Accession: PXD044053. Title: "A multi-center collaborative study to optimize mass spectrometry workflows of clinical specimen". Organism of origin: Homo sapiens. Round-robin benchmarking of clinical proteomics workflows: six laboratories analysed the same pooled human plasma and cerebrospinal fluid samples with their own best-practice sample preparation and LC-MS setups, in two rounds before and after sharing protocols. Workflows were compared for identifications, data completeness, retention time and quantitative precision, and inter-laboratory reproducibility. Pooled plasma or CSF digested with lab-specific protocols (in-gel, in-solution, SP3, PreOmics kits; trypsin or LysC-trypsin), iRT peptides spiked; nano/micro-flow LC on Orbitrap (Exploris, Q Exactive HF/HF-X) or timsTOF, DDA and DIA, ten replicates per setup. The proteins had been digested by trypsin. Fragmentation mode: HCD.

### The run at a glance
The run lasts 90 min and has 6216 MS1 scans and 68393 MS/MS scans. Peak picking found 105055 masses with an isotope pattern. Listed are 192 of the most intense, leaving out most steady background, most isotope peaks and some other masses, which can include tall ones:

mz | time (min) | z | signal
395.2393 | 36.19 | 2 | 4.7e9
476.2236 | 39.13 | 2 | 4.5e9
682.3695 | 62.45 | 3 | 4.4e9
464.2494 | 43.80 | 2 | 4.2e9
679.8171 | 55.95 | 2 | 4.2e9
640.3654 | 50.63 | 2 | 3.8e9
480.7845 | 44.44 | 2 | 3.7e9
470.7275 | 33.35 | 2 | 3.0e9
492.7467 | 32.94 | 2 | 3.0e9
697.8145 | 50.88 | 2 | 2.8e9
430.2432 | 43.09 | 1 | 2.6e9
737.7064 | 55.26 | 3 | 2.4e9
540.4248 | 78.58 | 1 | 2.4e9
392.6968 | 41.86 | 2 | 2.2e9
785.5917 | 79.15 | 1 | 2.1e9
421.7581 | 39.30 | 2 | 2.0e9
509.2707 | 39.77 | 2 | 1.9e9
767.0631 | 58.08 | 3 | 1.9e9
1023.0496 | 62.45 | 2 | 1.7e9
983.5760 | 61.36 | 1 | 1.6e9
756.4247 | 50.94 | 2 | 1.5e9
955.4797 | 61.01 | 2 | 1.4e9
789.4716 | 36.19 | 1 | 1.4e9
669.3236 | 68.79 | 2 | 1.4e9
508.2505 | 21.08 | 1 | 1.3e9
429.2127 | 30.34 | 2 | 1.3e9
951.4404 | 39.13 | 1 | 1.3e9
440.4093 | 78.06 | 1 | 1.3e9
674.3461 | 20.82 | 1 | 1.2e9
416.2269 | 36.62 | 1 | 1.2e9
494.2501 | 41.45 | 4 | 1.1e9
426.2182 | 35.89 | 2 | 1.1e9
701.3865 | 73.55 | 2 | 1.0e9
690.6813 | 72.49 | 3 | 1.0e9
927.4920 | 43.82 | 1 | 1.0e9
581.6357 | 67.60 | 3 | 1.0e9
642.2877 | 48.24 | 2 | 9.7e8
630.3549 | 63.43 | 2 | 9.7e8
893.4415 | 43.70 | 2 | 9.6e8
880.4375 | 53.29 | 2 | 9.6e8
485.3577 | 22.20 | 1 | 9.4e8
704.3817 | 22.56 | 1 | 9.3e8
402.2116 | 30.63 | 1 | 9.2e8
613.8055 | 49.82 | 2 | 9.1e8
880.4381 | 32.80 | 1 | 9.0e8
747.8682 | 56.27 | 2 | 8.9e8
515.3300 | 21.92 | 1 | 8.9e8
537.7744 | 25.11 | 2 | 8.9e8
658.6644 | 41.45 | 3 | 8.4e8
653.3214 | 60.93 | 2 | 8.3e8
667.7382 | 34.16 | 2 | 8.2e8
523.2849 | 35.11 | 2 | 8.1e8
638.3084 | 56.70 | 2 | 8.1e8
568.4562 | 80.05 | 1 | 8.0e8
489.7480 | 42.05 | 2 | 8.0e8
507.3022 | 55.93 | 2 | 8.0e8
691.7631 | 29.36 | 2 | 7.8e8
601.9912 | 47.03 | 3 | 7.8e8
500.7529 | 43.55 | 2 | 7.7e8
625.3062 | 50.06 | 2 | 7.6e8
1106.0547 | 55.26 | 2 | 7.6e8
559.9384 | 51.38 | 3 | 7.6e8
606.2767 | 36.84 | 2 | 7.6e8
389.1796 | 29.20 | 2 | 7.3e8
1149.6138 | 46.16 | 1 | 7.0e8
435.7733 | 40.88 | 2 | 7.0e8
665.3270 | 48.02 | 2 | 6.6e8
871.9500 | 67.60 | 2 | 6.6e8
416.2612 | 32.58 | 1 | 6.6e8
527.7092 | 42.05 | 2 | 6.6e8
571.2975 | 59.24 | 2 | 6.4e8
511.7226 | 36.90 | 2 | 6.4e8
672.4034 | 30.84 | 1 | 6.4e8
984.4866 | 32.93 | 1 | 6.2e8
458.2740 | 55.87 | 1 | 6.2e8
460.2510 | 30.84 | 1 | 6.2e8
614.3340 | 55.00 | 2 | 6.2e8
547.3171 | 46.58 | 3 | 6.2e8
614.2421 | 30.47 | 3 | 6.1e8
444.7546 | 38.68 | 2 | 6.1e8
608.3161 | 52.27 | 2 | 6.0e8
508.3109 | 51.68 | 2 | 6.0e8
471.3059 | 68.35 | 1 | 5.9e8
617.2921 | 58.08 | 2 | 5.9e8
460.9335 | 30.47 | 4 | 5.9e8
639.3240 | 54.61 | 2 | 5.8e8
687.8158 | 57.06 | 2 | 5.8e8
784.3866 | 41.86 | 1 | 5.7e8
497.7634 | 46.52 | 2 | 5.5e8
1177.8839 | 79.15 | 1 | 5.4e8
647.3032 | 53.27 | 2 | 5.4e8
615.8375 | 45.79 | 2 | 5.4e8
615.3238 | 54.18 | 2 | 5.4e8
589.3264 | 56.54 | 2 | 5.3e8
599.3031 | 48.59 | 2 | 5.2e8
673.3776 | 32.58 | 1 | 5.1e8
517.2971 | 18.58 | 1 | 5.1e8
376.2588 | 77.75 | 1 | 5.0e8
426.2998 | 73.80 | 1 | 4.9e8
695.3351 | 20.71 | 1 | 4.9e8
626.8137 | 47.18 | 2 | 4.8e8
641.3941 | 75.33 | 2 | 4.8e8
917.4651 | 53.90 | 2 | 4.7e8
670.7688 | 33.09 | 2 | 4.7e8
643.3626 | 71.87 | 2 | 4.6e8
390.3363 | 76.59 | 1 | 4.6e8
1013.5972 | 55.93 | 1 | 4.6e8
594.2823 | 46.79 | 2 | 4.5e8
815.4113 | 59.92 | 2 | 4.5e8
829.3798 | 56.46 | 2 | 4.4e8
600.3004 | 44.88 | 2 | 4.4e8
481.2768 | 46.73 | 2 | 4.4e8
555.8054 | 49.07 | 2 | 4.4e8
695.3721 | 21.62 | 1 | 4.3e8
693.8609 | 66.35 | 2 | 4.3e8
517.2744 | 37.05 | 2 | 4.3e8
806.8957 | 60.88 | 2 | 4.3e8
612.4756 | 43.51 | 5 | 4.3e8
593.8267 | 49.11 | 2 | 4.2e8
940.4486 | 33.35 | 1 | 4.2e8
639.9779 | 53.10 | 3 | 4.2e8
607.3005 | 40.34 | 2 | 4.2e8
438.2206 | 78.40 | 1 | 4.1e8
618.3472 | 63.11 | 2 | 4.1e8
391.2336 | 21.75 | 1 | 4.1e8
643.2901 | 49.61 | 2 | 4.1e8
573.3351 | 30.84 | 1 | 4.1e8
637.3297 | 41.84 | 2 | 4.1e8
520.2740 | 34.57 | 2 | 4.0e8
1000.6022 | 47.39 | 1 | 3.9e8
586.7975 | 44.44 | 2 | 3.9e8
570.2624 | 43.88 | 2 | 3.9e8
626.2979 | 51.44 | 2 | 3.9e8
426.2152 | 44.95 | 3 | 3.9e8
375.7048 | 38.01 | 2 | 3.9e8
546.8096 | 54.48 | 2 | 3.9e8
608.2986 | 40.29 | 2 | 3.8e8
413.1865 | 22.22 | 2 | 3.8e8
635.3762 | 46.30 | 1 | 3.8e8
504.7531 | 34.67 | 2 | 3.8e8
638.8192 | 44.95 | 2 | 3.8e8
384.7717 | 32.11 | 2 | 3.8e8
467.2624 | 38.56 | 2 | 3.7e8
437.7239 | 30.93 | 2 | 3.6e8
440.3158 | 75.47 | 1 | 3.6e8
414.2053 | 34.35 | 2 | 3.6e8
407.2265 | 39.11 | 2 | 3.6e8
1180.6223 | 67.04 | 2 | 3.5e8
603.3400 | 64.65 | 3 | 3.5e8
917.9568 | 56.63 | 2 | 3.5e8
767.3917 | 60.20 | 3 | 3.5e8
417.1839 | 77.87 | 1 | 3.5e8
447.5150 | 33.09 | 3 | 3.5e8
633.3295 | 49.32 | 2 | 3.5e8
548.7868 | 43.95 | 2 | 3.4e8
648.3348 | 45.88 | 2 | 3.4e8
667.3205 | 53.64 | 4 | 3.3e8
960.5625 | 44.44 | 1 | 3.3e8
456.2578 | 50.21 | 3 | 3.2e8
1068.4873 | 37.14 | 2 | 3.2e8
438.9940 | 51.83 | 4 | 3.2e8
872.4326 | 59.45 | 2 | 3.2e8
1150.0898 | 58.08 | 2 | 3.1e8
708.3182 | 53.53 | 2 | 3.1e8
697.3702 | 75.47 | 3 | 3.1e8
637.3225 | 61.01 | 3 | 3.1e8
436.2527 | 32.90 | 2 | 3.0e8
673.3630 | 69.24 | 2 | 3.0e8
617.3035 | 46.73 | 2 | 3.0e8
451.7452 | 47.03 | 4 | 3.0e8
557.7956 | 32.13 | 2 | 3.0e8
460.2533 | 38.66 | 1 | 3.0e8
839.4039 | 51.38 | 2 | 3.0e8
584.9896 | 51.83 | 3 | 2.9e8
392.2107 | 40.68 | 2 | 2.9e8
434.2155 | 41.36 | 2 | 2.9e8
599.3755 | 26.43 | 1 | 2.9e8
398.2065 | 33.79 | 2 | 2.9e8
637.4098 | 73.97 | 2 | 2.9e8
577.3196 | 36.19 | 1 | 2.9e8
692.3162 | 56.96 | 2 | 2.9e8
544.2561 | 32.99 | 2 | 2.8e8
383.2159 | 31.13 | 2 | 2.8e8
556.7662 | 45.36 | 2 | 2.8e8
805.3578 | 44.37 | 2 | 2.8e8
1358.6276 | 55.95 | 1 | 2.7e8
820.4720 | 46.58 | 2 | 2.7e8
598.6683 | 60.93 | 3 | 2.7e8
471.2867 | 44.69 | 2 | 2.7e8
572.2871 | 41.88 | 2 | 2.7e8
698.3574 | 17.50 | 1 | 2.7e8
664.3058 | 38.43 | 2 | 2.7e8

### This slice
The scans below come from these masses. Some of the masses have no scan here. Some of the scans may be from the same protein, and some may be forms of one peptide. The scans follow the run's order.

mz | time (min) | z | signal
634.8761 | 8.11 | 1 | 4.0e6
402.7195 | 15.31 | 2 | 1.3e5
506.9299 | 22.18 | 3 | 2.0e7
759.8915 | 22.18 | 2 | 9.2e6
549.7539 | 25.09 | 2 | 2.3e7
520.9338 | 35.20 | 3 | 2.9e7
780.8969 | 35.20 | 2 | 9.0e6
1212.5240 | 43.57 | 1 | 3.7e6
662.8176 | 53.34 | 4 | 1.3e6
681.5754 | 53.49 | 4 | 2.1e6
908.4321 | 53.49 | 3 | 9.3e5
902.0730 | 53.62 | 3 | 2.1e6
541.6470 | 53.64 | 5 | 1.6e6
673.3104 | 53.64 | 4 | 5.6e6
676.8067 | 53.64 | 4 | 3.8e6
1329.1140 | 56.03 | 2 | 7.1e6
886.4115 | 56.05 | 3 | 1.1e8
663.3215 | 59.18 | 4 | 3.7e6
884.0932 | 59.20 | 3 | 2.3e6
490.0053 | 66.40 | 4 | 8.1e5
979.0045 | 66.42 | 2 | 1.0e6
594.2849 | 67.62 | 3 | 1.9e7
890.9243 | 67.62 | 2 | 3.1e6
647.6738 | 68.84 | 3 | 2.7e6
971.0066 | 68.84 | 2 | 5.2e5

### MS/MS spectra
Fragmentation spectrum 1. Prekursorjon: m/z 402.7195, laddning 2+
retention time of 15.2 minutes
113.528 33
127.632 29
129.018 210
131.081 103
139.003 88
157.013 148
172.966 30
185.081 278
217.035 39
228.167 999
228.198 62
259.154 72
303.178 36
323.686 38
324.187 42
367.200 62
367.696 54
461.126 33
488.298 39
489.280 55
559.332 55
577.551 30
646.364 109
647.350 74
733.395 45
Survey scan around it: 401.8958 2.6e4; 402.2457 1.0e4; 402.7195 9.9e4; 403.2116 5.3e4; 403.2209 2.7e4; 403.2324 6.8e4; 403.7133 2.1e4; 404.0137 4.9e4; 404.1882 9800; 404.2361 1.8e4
Suggested sequence: ASSAK(+57.02)QR
Posterior probability: 0.90
Alternatives: none found
Source protein: Albumin (ALB, P02768)
Matched peaks: 131.08 -> a2; 303.18 -> y2; 323.69 -> y5++; 367.20 -> y6++; 488.30 -> y3; 559.33 -> y4; 646.36 -> y5; 733.40 -> y6

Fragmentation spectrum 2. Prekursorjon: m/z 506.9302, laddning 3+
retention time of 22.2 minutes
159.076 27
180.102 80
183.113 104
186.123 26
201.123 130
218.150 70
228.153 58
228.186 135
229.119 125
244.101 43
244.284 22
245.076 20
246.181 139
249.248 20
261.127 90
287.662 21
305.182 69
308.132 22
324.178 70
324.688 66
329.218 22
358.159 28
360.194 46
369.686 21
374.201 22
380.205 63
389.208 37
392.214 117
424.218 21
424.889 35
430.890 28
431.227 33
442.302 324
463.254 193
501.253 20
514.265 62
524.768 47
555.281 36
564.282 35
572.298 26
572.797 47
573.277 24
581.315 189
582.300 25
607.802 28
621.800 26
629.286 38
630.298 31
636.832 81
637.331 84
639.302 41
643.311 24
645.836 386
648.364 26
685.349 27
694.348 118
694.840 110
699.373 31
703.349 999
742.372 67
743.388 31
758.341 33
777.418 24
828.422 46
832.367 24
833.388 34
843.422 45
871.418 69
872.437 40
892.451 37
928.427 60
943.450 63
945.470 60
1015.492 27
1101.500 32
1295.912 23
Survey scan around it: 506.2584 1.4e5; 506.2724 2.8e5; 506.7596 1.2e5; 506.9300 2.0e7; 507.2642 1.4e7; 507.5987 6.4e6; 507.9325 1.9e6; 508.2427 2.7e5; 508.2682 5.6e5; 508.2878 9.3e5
Suggested sequence: LDELRDEGKASSAK
Posterior probability: 0.99
Alternatives: none found
Source protein: Albumin (ALB, P02768)
Matched peaks: 159.08 -> internal AS; 186.12 -> internal GK; 201.12 -> a2; 218.15 -> y2; 229.12 -> b2; 245.08 -> internal DE; 287.66 -> y6-NH3++; 305.18 -> y3; 324.69 -> y7++; 358.16 -> b3; 374.20 -> y4-H2O; 380.21 -> y8-H2O++; 389.21 -> y8++; 392.21 -> y4; 430.89 -> y12+++; 431.23 -> y12+++ M+1; 463.25 -> y5; 501.25 -> precursor-NH3+++; 514.27 -> internal DELR; 524.77 -> y10++; 555.28 -> b10-H2O++; 564.28 -> b10++; 572.80 -> y11-NH3++; 581.32 -> y11++; 607.80 -> b11++; 636.83 -> y12-H2O++; 637.33 -> y12-NH3++; 645.84 -> y12++; 648.36 -> y7; 694.35 -> y13-H2O++; 694.84 -> y13-NH3++; 703.35 -> y13++; 742.37 -> b6; 777.42 -> y8; 843.42 -> a7; 871.42 -> b7; 892.45 -> y9; 928.43 -> b8

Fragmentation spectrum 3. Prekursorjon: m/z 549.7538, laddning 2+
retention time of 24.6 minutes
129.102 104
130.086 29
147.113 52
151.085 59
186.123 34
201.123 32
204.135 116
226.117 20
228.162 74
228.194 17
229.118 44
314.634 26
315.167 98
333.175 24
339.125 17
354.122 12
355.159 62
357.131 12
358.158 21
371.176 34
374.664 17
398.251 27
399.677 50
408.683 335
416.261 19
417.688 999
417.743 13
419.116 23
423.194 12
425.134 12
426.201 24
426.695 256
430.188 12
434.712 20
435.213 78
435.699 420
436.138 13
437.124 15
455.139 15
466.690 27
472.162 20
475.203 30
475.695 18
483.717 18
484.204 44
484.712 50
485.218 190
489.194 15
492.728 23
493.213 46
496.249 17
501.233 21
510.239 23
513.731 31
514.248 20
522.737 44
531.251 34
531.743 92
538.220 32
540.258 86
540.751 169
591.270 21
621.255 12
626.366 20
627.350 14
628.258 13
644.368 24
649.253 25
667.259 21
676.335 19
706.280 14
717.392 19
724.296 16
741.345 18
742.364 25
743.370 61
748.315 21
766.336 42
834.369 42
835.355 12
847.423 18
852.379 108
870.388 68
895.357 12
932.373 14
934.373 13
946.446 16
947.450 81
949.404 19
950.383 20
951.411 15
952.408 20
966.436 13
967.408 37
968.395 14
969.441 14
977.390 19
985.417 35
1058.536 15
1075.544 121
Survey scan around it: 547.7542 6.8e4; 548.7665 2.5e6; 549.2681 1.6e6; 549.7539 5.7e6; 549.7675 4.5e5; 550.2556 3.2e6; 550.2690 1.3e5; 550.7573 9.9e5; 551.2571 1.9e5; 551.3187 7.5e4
Relative to scan 2, this peptide measures about 420.28 Da lighter. Shared peaks include that scan's b2 and b3. Moved by the same mass, divided by the ion's charge: that scan's y10++ to 314.63 (y5++ here), y11++ to 371.18 (y6++ here), y12++ to 435.70 (y7++ here), y13++ to 493.21 (y8++ here).
Suggested sequence: LDELRDEGK + an aluminium ion in place of three protons (+23.958 Da) (site open)
Posterior probability: 0.90
Alternatives: none found
Source protein: Albumin (ALB, P02768)
Matched peaks: 129.10 -> y1-H2O; 130.09 -> y1-NH3; 147.11 -> y1; 186.12 -> y2-H2O; 201.12 -> a2; 204.14 -> y2; 229.12 -> b2; 314.63 -> y5++; 315.17 -> y3-H2O; 333.18 -> y3; 358.16 -> b3; 371.18 -> y6++; 374.66 -> b6-H2O++; 425.13 -> internal RD(+23.96)E; 426.70 -> y7-H2O++; 435.70 -> y7++; 455.14 -> y4-NH3; 472.16 -> y4; 484.20 -> y8-H2O++; 493.21 -> y8++; 538.22 -> internal ELRD(+23.96); 540.75 -> precursor-H2O++; 627.35 -> b5; 628.26 -> y5; 741.35 -> y6; 748.32 -> b6-H2O; 766.34 -> b6; 852.38 -> y7-H2O; 870.39 -> y7; 934.37 -> b8-H2O; 952.41 -> b8; 967.41 -> y8-H2O; 968.40 -> y8-NH3; 985.42 -> y8

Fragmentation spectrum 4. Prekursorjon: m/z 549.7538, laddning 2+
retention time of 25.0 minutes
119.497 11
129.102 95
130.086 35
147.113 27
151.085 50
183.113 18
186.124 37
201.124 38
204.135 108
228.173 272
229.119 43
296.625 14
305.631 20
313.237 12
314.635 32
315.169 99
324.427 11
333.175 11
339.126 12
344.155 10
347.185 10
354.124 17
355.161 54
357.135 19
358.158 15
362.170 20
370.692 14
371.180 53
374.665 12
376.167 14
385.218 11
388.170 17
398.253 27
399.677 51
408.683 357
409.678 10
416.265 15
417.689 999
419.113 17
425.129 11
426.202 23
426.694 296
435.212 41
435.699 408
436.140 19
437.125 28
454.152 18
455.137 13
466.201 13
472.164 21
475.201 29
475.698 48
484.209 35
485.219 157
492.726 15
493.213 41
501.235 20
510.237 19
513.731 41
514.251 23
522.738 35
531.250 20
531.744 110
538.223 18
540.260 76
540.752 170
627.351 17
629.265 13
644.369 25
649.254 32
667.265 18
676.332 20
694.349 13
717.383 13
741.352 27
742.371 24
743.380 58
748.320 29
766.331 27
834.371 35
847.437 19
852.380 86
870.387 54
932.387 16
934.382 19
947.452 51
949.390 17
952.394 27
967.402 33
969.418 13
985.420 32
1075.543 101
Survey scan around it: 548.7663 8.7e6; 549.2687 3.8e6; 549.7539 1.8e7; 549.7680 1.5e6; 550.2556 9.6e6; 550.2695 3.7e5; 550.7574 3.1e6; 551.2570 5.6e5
Same precursor as scan 3 and at about the same time. A modification may sit on another residue here, which would move the fragments between the two sites. Recurring here: that scan's y4, y5++, y6, y6++, y7, y7++, y8 and y8++.
Suggested sequence: LDELRDEGK, carrying an aluminium ion in place of three protons (+23.958 Da) at an undetermined site
Posterior probability: 0.90
Alternatives: none found
Source protein: Albumin (ALB, P02768)
Matched peaks: 129.10 -> y1-H2O; 130.09 -> y1-NH3; 147.11 -> y1; 186.12 -> y2-H2O; 201.12 -> a2; 204.14 -> y2; 229.12 -> b2; 305.63 -> y5-H2O++; 314.64 -> y5++; 339.13 -> y3-H2O; 357.14 -> y3; 358.16 -> b3; 362.17 -> y6-H2O++; 371.18 -> y6++; 385.22 -> internal LRD; 426.69 -> y7-H2O++; 435.70 -> y7++; 454.15 -> y4-H2O; 455.14 -> y4-NH3; 472.16 -> y4; 484.21 -> y8-H2O++; 493.21 -> y8++; 538.22 -> internal LRDE(+23.96); 540.75 -> precursor-H2O++; 627.35 -> b5; 741.35 -> y6; 742.37 -> b6; 852.38 -> y7-H2O; 870.39 -> y7; 934.38 -> b8-H2O; 952.39 -> b8; 967.40 -> y8-H2O; 985.42 -> y8

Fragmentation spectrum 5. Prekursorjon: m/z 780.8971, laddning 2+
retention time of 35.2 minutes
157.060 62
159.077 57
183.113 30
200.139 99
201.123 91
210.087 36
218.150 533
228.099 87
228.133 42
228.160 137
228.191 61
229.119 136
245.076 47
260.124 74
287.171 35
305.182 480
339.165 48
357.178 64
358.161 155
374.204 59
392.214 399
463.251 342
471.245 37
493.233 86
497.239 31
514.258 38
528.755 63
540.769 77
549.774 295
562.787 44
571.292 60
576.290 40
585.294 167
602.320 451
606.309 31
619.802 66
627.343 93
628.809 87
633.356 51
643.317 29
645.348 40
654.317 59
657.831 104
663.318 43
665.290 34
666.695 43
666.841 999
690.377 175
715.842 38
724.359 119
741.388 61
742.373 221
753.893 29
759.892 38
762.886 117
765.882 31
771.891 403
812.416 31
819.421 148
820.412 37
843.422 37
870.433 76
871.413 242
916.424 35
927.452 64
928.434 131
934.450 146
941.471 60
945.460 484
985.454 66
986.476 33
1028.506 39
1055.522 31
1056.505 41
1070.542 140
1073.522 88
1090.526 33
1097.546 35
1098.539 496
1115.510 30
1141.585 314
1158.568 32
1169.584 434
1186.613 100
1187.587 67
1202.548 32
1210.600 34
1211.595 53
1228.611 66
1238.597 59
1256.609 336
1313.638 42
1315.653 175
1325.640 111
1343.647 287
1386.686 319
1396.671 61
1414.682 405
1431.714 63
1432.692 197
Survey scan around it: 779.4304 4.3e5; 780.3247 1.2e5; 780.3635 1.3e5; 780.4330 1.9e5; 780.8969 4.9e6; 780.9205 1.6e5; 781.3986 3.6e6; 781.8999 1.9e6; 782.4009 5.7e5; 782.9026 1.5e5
Relative to scan 2, this peptide measures about 42.01 Da heavier. Shared peaks include that scan's b3, b6, b7, b8, y2, y3, y4 and y5. Shifted by that mass, divided by the ion's charge: that scan's b10++ to 585.29, b11++ to 628.81, y7 to 690.38, y8 to 819.42, y9 to 934.45.
Suggested sequence: LDELRDEGK(+42.01)ASSAK
Posterior probability: 0.90
Alternatives: none found
Source protein: Albumin (ALB, P02768)
Matched peaks: 159.08 -> internal AS; 200.14 -> y2-H2O; 201.12 -> a2; 218.15 -> y2; 228.13 -> internal GK(+42.01); 229.12 -> b2; 245.08 -> internal DE; 287.17 -> y3-H2O; 305.18 -> y3; 339.17 -> internal EGK(+42.01)-H2O; 357.18 -> internal EGK(+42.01); 358.16 -> b3; 374.20 -> y4-H2O; 392.21 -> y4; 463.25 -> y5; 471.25 -> b4; 514.26 -> internal DELR; 540.77 -> b9-H2O++; 549.77 -> b9++; 576.29 -> b10-H2O++; 585.29 -> b10++; 602.32 -> y11++; 619.80 -> b11-H2O++; 627.34 -> b5; 628.81 -> b11++; 633.36 -> y6; 657.83 -> y12-H2O++; 663.32 -> b12-H2O++; 666.84 -> y12++; 690.38 -> y7; 715.84 -> y13-NH3++; 724.36 -> y13++; 742.37 -> b6; 771.89 -> precursor-H2O++; 819.42 -> y8; 843.42 -> a7; 871.41 -> b7; 928.43 -> b8; 934.45 -> y9; 1070.54 -> a9; 1073.52 -> y10-NH3; 1098.54 -> b9; 1141.59 -> a10; 1169.58 -> b10; 1186.61 -> y11-NH3; 1228.61 -> a11; 1238.60 -> b11-H2O; 1256.61 -> b11; 1315.65 -> y12-NH3; 1325.64 -> b12-H2O; 1343.65 -> b12; 1386.69 -> a13; 1396.67 -> b13-H2O; 1414.68 -> b13

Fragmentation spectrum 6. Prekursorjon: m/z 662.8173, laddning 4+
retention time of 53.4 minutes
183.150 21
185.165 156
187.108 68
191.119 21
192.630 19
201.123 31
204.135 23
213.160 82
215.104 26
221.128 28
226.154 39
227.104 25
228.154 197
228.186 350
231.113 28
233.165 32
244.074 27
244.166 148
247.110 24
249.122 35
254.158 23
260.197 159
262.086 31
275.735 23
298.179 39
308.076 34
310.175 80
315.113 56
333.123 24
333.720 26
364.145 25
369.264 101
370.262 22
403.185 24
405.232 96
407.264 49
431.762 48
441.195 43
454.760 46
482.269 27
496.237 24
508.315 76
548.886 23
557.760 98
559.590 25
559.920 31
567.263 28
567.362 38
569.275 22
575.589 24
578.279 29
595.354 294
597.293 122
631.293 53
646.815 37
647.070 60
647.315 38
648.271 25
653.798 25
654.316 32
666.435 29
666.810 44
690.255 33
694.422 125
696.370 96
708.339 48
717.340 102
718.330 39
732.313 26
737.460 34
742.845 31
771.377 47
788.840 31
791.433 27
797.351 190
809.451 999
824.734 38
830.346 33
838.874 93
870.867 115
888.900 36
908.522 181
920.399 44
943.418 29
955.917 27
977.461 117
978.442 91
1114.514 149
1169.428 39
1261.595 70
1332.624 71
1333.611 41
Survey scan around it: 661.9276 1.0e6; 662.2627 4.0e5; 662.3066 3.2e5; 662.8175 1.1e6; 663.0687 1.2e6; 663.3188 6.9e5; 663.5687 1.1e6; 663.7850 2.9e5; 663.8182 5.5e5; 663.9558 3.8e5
Suggested sequence: LVRPEVDVM(+15.99)C(+57.02)TAFHD(-18.01)NEETFLK
Posterior probability: 0.40
Alternatives: LVRPEVDVM(+15.99)C(+57.02)TAFHDNEE(-18.01)TFLK - 0.25; LVRPEVDVM(+15.99)C(+57.02)TAFHDNE(-18.01)ETFLK - 0.20
Positional isomers that this scan does not fully resolve.
Source protein: Albumin (ALB, P02768)
Matched peaks, assuming the first: 185.17 -> a2; 187.11 -> internal VD-CO; 204.14 -> y3++; 213.16 -> b2; 215.10 -> internal VD; 221.13 -> internal TF-CO; 227.10 -> internal PE; 231.11 -> internal TF-H2O; 244.07 -> internal C(+57.02)T-H2O; 247.11 -> internal VM(+15.99); 249.12 -> internal TF; 254.16 -> internal RP; 260.20 -> y2; 262.09 -> internal C(+57.02)T; 298.18 -> b5++; 310.18 -> y5-H2O++; 315.11 -> internal C(+57.02)TA-H2O; 333.12 -> internal C(+57.02)TA; 369.26 -> b3; 405.23 -> b7++; 407.26 -> y3; 441.20 -> internal PEVD; 454.76 -> b8++; 482.27 -> internal VRPE; 508.32 -> y4; 557.76 -> y9++; 567.36 -> a5; 595.35 -> b5; 631.29 -> y10++; 646.82 -> precursor-CH4SO++++; 647.07 -> precursor-CH4SO++++ M+1; 647.32 -> precursor-CH4SO++++ M+2; 666.81 -> y11++; 694.42 -> b6; 708.34 -> y12-H2O++; 717.34 -> y12++; 788.84 -> y13-NH3++; 791.43 -> b7-H2O; 797.35 -> y13++; 809.45 -> b7; 838.87 -> y14-CH4SO++; 870.87 -> y14++; 908.52 -> b8; 920.40 -> y15++; 977.46 -> y8; 1114.51 -> y9; 1261.60 -> y10; 1332.62 -> y11

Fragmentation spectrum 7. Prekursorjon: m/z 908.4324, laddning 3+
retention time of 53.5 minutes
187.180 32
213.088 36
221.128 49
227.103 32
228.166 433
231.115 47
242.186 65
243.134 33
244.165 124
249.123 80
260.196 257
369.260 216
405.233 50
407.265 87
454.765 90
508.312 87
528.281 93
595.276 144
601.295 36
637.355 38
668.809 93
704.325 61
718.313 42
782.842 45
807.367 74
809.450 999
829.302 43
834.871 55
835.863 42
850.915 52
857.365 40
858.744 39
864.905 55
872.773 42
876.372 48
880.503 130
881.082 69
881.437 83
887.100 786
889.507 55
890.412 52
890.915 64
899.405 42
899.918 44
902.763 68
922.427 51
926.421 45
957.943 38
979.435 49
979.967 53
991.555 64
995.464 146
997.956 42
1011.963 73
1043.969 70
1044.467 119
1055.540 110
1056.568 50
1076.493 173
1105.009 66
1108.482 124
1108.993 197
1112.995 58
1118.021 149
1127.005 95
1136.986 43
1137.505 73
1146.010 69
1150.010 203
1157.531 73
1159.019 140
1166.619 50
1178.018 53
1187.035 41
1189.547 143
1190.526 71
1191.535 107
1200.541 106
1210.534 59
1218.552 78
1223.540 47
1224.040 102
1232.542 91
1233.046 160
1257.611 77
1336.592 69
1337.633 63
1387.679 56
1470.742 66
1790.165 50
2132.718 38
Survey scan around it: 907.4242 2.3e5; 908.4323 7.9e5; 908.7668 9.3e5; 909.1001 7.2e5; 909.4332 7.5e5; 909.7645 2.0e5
Suggested sequence: LVRPEVDVM(+15.99)C(+57.02)TAFH(+57.02)DNEETFLK
Posterior probability: 0.90
Alternatives: none found
Source protein: Albumin (ALB, P02768)
Matched peaks: 221.13 -> internal TF-CO; 227.10 -> internal PE; 242.19 -> y2-H2O; 249.12 -> internal TF; 260.20 -> y2; 369.26 -> b3; 405.23 -> b7++; 407.27 -> y3; 454.77 -> b8++; 508.31 -> y4; 528.28 -> b9++; 595.28 -> y9++; 637.36 -> y5; 668.81 -> y10++; 704.33 -> y11++; 809.45 -> b7; 834.87 -> y13++; 864.91 -> b14++; 887.10 -> precursor-CH4SO+++; 902.76 -> precursor-NH3+++; 922.43 -> b15++; 979.44 -> b16++; 991.56 -> b9-CH4SO; 995.46 -> y8; 1043.97 -> b17++; 1044.47 -> b17++ M+1; 1055.54 -> b9; 1108.48 -> b18++; 1108.99 -> b18++ M+1; 1146.01 -> y19-CH4SO++; 1150.01 -> b19-H2O++; 1159.02 -> b19++; 1178.02 -> y19++; 1189.55 -> y9; 1223.54 -> b20-H2O++; 1224.04 -> b20-NH3++; 1232.54 -> b20++; 1233.05 -> b20++ M+1; 1336.59 -> y10; 1387.68 -> b12; 1470.74 -> b13-CH4SO

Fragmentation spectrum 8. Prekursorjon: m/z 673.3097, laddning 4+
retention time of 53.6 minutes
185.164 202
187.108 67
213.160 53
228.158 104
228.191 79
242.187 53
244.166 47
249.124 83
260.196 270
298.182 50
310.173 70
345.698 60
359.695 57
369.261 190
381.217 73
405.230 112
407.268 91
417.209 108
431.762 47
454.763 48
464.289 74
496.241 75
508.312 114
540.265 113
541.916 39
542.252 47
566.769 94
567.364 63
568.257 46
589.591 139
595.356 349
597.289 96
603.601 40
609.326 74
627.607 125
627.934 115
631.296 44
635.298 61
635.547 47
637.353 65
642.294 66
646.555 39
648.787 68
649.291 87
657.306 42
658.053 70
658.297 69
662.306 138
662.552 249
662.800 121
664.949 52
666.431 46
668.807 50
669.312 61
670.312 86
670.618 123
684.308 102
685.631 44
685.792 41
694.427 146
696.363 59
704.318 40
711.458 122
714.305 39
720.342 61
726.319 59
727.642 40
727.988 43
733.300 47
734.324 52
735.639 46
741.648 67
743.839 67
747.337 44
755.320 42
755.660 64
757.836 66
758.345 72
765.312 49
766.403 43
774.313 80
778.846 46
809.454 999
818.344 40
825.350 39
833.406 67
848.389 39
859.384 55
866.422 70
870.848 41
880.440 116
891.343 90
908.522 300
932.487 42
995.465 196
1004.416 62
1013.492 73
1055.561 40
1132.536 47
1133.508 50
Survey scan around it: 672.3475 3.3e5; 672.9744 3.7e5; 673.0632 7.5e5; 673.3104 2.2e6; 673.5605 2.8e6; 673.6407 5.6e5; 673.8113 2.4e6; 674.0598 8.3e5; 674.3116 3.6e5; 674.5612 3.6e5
Suggested sequence: not identified

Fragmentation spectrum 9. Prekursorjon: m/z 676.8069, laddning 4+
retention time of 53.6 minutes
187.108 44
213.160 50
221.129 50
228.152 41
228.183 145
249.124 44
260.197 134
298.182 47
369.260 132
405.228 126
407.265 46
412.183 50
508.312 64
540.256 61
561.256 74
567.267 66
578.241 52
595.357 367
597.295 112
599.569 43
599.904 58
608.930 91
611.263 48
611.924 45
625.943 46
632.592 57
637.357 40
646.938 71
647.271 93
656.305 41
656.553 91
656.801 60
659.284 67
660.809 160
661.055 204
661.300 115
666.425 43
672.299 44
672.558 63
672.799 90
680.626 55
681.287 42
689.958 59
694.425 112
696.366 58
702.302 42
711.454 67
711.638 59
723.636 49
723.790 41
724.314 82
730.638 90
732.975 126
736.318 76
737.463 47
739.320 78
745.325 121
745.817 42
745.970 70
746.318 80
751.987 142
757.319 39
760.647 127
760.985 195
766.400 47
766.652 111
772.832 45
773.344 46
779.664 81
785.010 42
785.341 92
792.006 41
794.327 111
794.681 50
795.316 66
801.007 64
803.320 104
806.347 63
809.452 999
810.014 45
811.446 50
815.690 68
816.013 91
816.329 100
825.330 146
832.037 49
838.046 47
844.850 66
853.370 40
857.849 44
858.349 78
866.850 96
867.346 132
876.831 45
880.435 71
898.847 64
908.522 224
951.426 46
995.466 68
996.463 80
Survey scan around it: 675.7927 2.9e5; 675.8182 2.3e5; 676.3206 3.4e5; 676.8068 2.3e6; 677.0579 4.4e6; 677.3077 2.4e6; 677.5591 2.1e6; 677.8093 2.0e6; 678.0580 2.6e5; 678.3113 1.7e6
Compared with scan 7, this peptide measures about 19.08 Da lighter. Shared peaks include that scan's b3, b7, b7++, y2, y3, y4 and y5. Shifted by that mass, divided by the ion's charge: scan 7's y10++ to 659.28, y13++ to 825.33.
Suggested sequence: LVRPEVDVM(+15.99)C(+57.02)TAFHDNEETFLK plus a calcium ion in place of two protons (+37.947 Da), site not determined
Posterior probability: 0.90
Alternatives: none found
Source protein: Albumin (ALB, P02768)
Matched peaks: 213.16 -> b2; 221.13 -> internal TF-CO; 249.12 -> internal TF; 260.20 -> y2; 298.18 -> b5++; 369.26 -> b3; 405.23 -> b7++; 407.27 -> y3; 508.31 -> y4; 595.36 -> b5; 599.57 -> y14+++; 599.90 -> y14+++ M+1; 608.93 -> b15+++; 632.59 -> y15+++; 637.36 -> y5; 646.94 -> b16+++; 647.27 -> b16+++ M+1; 659.28 -> y10++; 660.81 -> precursor-CH4SO++++; 661.06 -> precursor-CH4SO++++ M+1; 661.30 -> precursor-CH4SO++++ M+2; 672.30 -> precursor-H2O++++; 672.56 -> precursor-NH3++++; 689.96 -> b17+++; 694.43 -> b6; 732.98 -> b18+++; 736.32 -> y12-H2O++; 745.33 -> y12++; 766.40 -> y6; 766.65 -> b19+++; 809.45 -> b7; 816.33 -> y13-H2O++; 825.33 -> y13++; 853.37 -> b21+++; 866.85 -> y14-CH4SO++; 867.35 -> y14-CH4SO++ M+1; 880.44 -> y7; 898.85 -> y14++; 908.52 -> b8

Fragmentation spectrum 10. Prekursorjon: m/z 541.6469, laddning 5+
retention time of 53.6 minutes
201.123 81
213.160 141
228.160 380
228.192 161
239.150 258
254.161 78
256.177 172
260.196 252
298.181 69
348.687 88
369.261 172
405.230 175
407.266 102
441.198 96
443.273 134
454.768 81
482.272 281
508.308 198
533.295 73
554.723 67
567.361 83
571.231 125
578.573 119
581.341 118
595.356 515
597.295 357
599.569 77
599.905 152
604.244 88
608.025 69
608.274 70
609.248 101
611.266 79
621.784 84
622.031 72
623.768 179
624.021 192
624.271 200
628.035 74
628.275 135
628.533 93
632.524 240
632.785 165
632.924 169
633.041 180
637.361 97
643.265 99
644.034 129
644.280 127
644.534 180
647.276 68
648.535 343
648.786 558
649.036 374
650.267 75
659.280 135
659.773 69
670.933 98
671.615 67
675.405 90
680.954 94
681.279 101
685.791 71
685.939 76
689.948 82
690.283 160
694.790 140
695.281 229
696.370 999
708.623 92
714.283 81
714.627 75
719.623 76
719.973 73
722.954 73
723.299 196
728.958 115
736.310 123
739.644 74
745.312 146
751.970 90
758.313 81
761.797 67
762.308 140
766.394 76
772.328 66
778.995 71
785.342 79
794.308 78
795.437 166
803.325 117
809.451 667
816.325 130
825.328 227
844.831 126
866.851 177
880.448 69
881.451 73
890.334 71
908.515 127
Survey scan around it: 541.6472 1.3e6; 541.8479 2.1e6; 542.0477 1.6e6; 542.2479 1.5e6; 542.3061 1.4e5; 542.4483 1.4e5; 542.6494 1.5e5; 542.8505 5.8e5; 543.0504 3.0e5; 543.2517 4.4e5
The same neutral mass as scan 9, at another charge and at about the same time. Shared peaks include scan 9's y4, y5, y6, y7, y10++, y12++, y13++ and y14+++.
Suggested sequence: LVRPEVDVM(+15.99)C(+57.02)TAFHDNEETFLK + a calcium ion in place of two protons (+37.947 Da) (site open)
Posterior probability: 0.90
Alternatives: none found
Source protein: Albumin (ALB, P02768)
Matched peaks: 213.16 -> b2; 260.20 -> y2; 298.18 -> b5++; 369.26 -> b3; 405.23 -> b7++; 407.27 -> y3; 441.20 -> internal PEVD; 454.77 -> b8++; 482.27 -> internal VRPE; 508.31 -> y4; 567.36 -> a5; 595.36 -> b5; 599.57 -> y14+++; 599.91 -> y14+++ M+1; 637.36 -> y5; 650.27 -> y10-H2O++; 659.28 -> y10++; 670.93 -> y16+++; 685.79 -> y11-H2O++; 689.95 -> b17+++; 690.28 -> b17+++ M+1; 694.79 -> y11++; 736.31 -> y12-H2O++; 745.31 -> y12++; 766.39 -> y6; 809.45 -> b7; 816.33 -> y13-H2O++; 825.33 -> y13++; 880.45 -> y7; 881.45 -> y7 M+1; 890.33 -> y14-NH3++; 908.52 -> b8

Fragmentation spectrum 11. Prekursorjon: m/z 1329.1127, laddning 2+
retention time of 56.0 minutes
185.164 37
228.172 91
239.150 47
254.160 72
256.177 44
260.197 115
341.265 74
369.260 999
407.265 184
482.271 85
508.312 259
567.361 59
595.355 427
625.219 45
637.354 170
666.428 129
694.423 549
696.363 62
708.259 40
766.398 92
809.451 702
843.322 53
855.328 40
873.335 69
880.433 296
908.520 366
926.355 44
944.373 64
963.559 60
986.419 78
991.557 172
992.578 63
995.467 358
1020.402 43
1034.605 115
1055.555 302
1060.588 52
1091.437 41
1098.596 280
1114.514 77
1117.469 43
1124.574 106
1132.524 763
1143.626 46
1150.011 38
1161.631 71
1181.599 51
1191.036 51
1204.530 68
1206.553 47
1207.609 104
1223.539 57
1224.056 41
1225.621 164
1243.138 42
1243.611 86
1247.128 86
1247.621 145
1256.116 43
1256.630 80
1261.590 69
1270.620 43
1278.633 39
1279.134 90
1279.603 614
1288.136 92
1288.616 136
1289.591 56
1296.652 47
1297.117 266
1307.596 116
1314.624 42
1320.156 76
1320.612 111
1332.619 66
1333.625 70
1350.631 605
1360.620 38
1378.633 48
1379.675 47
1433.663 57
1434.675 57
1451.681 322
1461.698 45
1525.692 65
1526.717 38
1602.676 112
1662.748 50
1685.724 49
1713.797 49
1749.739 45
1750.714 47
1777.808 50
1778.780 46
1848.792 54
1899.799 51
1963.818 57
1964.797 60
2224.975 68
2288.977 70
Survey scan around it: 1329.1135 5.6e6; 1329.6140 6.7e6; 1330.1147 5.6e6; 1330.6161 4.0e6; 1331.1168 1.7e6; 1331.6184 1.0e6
Against scan 7, the neutral mass is about 66.06 Da lighter. Shared peaks include scan 7's b3, b7, b9, y2, y3, y4, y5 and y8.
Suggested sequence: LVRPEVDVM(+15.99)C(+47.98)TAFHDNEETFLK
Posterior probability: 0.90
Alternatives: none found
Source protein: Albumin (ALB, P02768)
Matched peaks: 185.16 -> a2; 254.16 -> internal RP; 256.18 -> internal VR; 260.20 -> y2; 341.27 -> a3; 369.26 -> b3; 407.27 -> y3; 482.27 -> internal VRPE; 508.31 -> y4; 567.36 -> a5; 595.36 -> b5; 637.35 -> y5; 666.43 -> a6; 694.42 -> b6; 766.40 -> y6; 809.45 -> b7; 880.43 -> y7; 908.52 -> b8; 991.56 -> b9-CH4SO; 995.47 -> y8; 1055.56 -> b9; 1114.51 -> y9-H2O; 1117.47 -> b19-NH3++; 1132.52 -> y9; 1206.55 -> b10; 1261.59 -> y10-H2O; 1279.60 -> y10; 1289.59 -> b11-H2O; 1297.12 -> precursor-CH4SO++; 1307.60 -> b11; 1320.61 -> precursor-NH3++; 1332.62 -> y11-H2O; 1333.63 -> y11-H2O M+1; 1350.63 -> y11; 1360.62 -> b12-H2O; 1378.63 -> b12; 1433.66 -> y12-H2O; 1434.68 -> y12-H2O M+1; 1451.68 -> y12; 1461.70 -> b13-CH4SO; 1525.69 -> b13; 1602.68 -> y13; 1662.75 -> b14; 1713.80 -> b15-CH4SO; 1848.79 -> y15; 1899.80 -> y16-CH4SO; 1963.82 -> y16; 2224.98 -> y19-CH4SO; 2288.98 -> y19

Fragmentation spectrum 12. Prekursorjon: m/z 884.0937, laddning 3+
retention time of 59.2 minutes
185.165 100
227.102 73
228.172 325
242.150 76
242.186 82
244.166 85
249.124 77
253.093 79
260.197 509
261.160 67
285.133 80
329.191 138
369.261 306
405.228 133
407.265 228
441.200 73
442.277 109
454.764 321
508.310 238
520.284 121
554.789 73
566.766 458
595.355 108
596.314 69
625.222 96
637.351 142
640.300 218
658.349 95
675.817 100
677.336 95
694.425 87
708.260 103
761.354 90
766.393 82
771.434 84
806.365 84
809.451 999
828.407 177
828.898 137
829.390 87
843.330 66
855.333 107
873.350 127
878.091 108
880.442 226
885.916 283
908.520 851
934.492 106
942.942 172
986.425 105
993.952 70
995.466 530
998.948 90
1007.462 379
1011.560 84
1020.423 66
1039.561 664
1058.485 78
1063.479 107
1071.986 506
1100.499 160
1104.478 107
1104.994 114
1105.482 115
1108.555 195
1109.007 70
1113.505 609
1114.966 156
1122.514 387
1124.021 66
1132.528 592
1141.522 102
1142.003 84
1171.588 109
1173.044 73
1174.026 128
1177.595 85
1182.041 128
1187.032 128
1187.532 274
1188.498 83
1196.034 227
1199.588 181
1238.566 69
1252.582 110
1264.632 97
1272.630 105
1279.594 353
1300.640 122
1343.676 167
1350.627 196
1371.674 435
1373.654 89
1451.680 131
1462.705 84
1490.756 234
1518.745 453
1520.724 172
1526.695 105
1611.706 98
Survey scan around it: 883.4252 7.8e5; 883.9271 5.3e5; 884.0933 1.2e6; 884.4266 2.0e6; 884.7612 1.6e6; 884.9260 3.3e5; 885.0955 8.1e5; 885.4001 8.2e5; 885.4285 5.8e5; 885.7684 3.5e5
Relative to scan 7, the neutral mass is about 73.02 Da lighter. Recurring here: scan 7's b7, b7++, b8++, y2, y3, y4, y5 and y8. Shifted by that mass, divided by the ion's charge: scan 7's b14++ to 828.41, b15++ to 885.92, b16++ to 942.94, b17++ to 1007.46, b18++ to 1071.99.
Suggested sequence: LVRPEVDVMC(+57.02)TAFHDNEETFLK
Posterior probability: 0.99
Alternatives: none found
Source protein: Albumin (ALB, P02768)
Matched peaks: 185.17 -> a2; 227.10 -> internal PE; 242.19 -> y2-H2O; 249.12 -> internal TF; 253.09 -> internal HD; 260.20 -> y2; 261.16 -> internal FL; 285.13 -> internal FH; 369.26 -> b3; 405.23 -> b7++; 407.27 -> y3; 441.20 -> internal PEVD; 454.76 -> b8++; 508.31 -> y4; 520.28 -> b9++; 566.77 -> y9++; 595.36 -> b5; 637.35 -> y5; 640.30 -> y10++; 675.82 -> y11++; 677.34 -> b12-H2O++; 694.43 -> b6; 766.39 -> y6; 806.37 -> y13++; 809.45 -> b7; 828.41 -> b14++; 878.09 -> precursor-H2O+++; 880.44 -> y7; 885.92 -> b15++; 908.52 -> b8; 942.94 -> b16++; 995.47 -> y8; 998.95 -> b17-NH3++; 1007.46 -> b17++; 1011.56 -> a9; 1039.56 -> b9; 1063.48 -> b18-NH3++; 1071.99 -> b18++; 1113.51 -> b19-H2O++; 1122.51 -> b19++; 1132.53 -> y9; 1171.59 -> a10; 1187.03 -> b20-H2O++; 1187.53 -> b20-NH3++; 1196.03 -> b20++; 1199.59 -> b10; 1252.58 -> b21++; 1279.59 -> y10; 1300.64 -> b11; 1343.68 -> a12; 1350.63 -> y11; 1371.67 -> b12; 1451.68 -> y12; 1490.76 -> a13; 1518.75 -> b13; 1611.71 -> y13

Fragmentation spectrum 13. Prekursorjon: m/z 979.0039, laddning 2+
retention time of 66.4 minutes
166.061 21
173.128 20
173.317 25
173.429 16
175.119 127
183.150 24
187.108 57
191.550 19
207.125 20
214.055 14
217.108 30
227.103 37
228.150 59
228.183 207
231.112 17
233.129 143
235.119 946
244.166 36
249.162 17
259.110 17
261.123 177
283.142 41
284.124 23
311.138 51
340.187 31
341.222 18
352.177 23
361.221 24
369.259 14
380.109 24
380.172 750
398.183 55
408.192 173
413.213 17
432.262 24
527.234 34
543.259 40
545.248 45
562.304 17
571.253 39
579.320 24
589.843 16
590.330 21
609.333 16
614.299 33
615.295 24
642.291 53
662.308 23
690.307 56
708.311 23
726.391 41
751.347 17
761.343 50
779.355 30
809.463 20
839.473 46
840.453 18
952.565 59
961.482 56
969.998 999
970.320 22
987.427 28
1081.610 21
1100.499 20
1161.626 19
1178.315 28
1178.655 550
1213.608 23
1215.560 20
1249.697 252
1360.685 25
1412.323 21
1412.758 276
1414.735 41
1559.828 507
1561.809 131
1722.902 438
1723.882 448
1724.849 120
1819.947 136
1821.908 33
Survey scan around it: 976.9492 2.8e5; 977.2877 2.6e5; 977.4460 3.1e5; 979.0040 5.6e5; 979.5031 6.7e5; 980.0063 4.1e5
Suggested sequence: HPYFYAPELLFFAK(+58.01)R
Posterior probability: 0.75
Alternatives: none found
Source protein: Albumin (ALB, P02768), if the peptide is right
Matched peaks: 175.12 -> y1; 207.13 -> a2; 217.11 -> b2-H2O; 227.10 -> internal PE; 233.13 -> internal PY-CO; 235.12 -> b2; 261.12 -> internal PY; 283.14 -> internal YF-CO; 311.14 -> internal YF; 340.19 -> internal PEL; 361.22 -> y2; 380.17 -> b3-H2O; 398.18 -> b3; 408.19 -> internal PYF; 432.26 -> y3; 527.23 -> b4-H2O; 545.25 -> b4; 562.30 -> y4-NH3; 571.25 -> internal PYFY; 579.32 -> y4; 589.84 -> y9++; 642.29 -> internal PYFYA; 690.31 -> b5-H2O; 708.31 -> b5; 726.39 -> y5; 761.34 -> b6-H2O; 779.36 -> b6; 839.47 -> y6; 952.57 -> y7; 970.00 -> precursor-H2O++; 987.43 -> b8-H2O; 1081.61 -> y8; 1100.50 -> b9-H2O; 1161.63 -> y9-NH3; 1178.66 -> y9; 1213.61 -> b10-H2O; 1249.70 -> y10; 1360.69 -> b11-H2O; 1412.76 -> y11; 1559.83 -> y12; 1722.90 -> y13; 1819.95 -> y14

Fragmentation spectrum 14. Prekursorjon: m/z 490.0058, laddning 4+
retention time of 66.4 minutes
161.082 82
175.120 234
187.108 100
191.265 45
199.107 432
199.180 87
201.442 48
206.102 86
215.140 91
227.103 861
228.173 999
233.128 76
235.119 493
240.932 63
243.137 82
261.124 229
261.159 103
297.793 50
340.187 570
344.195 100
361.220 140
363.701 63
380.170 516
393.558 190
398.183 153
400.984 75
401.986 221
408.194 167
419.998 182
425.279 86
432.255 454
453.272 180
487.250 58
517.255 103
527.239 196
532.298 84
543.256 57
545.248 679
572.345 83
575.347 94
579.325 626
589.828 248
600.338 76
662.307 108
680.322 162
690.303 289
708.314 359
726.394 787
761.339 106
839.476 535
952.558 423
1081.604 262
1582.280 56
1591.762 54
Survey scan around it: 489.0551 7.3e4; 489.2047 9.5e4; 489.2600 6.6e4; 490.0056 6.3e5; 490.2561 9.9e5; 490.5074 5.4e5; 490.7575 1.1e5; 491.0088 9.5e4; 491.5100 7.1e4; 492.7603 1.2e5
Suggested sequence: HPYFYAPELLFFAK(+58.01)R
Posterior probability: 0.75
Alternatives: none found
Source protein: Albumin (ALB, P02768), if the peptide is right
Matched peaks: 175.12 -> y1; 199.11 -> internal PE-CO; 227.10 -> internal PE; 233.13 -> internal PY-CO; 235.12 -> b2; 261.12 -> internal PY; 261.16 -> internal LF; 340.19 -> internal PEL; 344.20 -> y2-NH3; 361.22 -> y2; 363.70 -> y5++; 380.17 -> b3-H2O; 393.56 -> y9+++; 398.18 -> b3; 408.19 -> internal PYF; 432.26 -> y3; 453.27 -> internal PELL; 517.26 -> a4; 527.24 -> b4-H2O; 532.30 -> y8-H2O++; 545.25 -> b4; 579.33 -> y4; 589.83 -> y9++; 600.34 -> internal PELLF; 680.32 -> a5; 690.30 -> b5-H2O; 708.31 -> b5; 726.39 -> y5; 761.34 -> b6-H2O; 839.48 -> y6; 952.56 -> y7; 1081.60 -> y8

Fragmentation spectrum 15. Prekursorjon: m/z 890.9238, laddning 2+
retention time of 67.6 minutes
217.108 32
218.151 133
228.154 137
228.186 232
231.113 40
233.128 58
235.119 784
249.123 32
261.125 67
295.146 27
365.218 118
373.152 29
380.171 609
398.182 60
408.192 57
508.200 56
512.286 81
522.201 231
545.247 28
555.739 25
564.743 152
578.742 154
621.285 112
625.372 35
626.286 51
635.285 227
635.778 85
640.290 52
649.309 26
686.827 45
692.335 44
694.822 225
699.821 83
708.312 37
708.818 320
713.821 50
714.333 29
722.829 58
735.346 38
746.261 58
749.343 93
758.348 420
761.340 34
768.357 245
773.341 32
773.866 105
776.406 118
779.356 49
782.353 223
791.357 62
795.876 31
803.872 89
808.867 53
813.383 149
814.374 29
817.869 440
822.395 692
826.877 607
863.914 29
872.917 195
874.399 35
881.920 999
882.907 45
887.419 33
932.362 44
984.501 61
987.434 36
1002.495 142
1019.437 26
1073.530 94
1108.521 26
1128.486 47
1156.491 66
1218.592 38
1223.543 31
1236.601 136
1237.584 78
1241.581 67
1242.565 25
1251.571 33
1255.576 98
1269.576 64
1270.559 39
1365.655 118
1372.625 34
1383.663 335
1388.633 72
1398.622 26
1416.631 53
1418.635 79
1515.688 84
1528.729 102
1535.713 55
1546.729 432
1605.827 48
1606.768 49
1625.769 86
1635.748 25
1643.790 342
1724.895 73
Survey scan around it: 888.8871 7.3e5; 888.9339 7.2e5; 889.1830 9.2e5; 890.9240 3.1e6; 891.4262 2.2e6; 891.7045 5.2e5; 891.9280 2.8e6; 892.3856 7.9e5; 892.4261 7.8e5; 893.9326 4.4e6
Suggested sequence: HPYFYAPELLFFAK, carrying a calcium ion in place of two protons (+37.947 Da) at an undetermined site
Posterior probability: 0.90
Alternatives: none found
Source protein: Albumin (ALB, P02768)
Matched peaks: 217.11 -> b2-H2O; 218.15 -> y2; 233.13 -> internal PY-CO; 235.12 -> b2; 261.13 -> internal PY; 295.15 -> internal FF; 365.22 -> y3; 380.17 -> b3-H2O; 398.18 -> b3; 408.19 -> internal PYF; 512.29 -> y4; 522.20 -> b8++; 545.25 -> b4; 578.74 -> b9++; 625.37 -> y5; 626.29 -> b10-H2O++; 635.29 -> b10++; 692.34 -> y11++; 699.82 -> b11-H2O++; 708.31 -> b5; 708.82 -> b11++; 761.34 -> b6-H2O; 773.34 -> b12-H2O++; 773.87 -> y12++; 779.36 -> b6; 782.35 -> b12++; 808.87 -> b13-H2O++; 813.38 -> y13-H2O++; 817.87 -> b13++; 822.40 -> y13++; 881.92 -> precursor-H2O++; 1002.50 -> y8; 1073.53 -> y9; 1128.49 -> a9; 1156.49 -> b9; 1218.59 -> y10-H2O; 1236.60 -> y10; 1269.58 -> b10; 1365.66 -> y11-H2O; 1383.66 -> y11; 1388.63 -> a11; 1398.62 -> b11-H2O; 1416.63 -> b11; 1528.73 -> y12-H2O; 1546.73 -> y12; 1625.77 -> y13-H2O; 1643.79 -> y13

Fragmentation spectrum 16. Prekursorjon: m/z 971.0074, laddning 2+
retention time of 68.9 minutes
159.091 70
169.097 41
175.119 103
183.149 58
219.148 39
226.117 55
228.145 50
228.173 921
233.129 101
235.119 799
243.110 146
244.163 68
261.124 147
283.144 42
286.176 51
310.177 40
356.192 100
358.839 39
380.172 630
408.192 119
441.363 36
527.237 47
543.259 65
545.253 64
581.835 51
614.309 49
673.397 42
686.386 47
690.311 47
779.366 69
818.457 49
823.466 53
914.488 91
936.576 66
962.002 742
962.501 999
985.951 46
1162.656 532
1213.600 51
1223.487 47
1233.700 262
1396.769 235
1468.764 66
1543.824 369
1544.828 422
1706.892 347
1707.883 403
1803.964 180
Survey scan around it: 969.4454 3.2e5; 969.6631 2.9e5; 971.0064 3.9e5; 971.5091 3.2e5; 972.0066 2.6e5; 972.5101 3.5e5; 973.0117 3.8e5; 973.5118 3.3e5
Compared with scan 15, the neutral mass is about 160.17 Da heavier. Recurring here: that scan's b2, b4 and b6. Shifted by that mass: scan 15's y8 to 1162.66 (y9 here), y9 to 1233.70 (y10 here), y10 to 1396.77 (y11 here), y11 to 1543.82 (y12 here), y12 to 1706.89 (y13 here).
Suggested sequence: HPYFYAPELLFFAK(+42.01)R
Posterior probability: 0.85
Alternatives: none found
Source protein: Albumin (ALB, P02768)
Matched peaks: 169.10 -> internal AP; 175.12 -> y1; 233.13 -> internal PY-CO; 235.12 -> b2; 261.12 -> internal PY; 380.17 -> b3-H2O; 408.19 -> internal PYF; 527.24 -> b4-H2O; 545.25 -> b4; 581.84 -> y9++; 690.31 -> b5-H2O; 779.37 -> b6; 823.47 -> y6; 936.58 -> y7; 962.00 -> precursor-H2O++; 962.50 -> precursor-NH3++; 1162.66 -> y9; 1213.60 -> b10-H2O; 1233.70 -> y10; 1396.77 -> y11; 1543.82 -> y12; 1544.83 -> y12 M+1; 1706.89 -> y13; 1707.88 -> y13 M+1; 1803.96 -> y14

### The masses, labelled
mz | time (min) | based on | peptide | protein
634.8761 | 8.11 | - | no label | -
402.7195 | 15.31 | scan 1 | ASSAK(+57.02)QR | ALB
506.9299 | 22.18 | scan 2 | LDELRDEGKASSAK | ALB
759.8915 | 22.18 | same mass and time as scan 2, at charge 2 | LDELRDEGKASSAK | ALB
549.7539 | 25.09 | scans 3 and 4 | LDELRDEGK with an aluminium ion in place of three protons (+23.958 Da); the site is not settled | ALB
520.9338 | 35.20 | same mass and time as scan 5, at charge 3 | LDELRDEGK(+42.01)ASSAK | ALB
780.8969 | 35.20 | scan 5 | LDELRDEGK(+42.01)ASSAK | ALB
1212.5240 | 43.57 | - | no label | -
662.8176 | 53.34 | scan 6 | LVRPEVDVM(+15.99)C(+57.02)TAFHD(-18.01)NEETFLK (site uncertain) | ALB
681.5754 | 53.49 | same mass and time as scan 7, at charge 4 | LVRPEVDVM(+15.99)C(+57.02)TAFH(+57.02)DNEETFLK | ALB
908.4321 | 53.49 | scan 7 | LVRPEVDVM(+15.99)C(+57.02)TAFH(+57.02)DNEETFLK | ALB
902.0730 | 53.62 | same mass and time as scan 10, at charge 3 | LVRPEVDVM(+15.99)C(+57.02)TAFHDNEETFLK, carrying a calcium ion in place of two protons (+37.947 Da) at an undetermined site | ALB
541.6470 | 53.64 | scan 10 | LVRPEVDVM(+15.99)C(+57.02)TAFHDNEETFLK, carrying a calcium ion in place of two protons (+37.947 Da) at an undetermined site | ALB
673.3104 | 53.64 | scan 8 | no label | -
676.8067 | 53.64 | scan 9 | LVRPEVDVM(+15.99)C(+57.02)TAFHDNEETFLK and a calcium ion in place of two protons (+37.947 Da), position not fixed by the fragments | ALB
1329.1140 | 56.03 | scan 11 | LVRPEVDVM(+15.99)C(+47.98)TAFHDNEETFLK | ALB
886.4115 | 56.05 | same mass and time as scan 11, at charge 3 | LVRPEVDVM(+15.99)C(+47.98)TAFHDNEETFLK | ALB
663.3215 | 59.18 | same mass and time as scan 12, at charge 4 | LVRPEVDVMC(+57.02)TAFHDNEETFLK | ALB
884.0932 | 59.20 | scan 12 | LVRPEVDVMC(+57.02)TAFHDNEETFLK | ALB
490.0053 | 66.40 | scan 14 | HPYFYAPELLFFAK(+58.01)R (uncertain) | ALB, if the peptide is right
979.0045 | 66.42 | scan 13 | HPYFYAPELLFFAK(+58.01)R (uncertain) | ALB, if the peptide is right
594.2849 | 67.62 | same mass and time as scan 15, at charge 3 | HPYFYAPELLFFAK + a calcium ion in place of two protons (+37.947 Da) (site open) | ALB
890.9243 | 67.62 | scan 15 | HPYFYAPELLFFAK plus a calcium ion in place of two protons (+37.947 Da), site not determined | ALB
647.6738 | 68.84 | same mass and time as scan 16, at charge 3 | HPYFYAPELLFFAK(+42.01)R | ALB
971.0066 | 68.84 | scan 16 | HPYFYAPELLFFAK(+42.01)R | ALB

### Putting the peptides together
- Scans 1, 2, 3, 4, 5, 6, 7, 9, 10, 11, 12, 15 and 16: 6 peptides of Albumin (ALB, P02768). These scans cover residues 139-160, 170-184 and 206-221 of its 609 residues. Scans 13 and 14 may belong here too.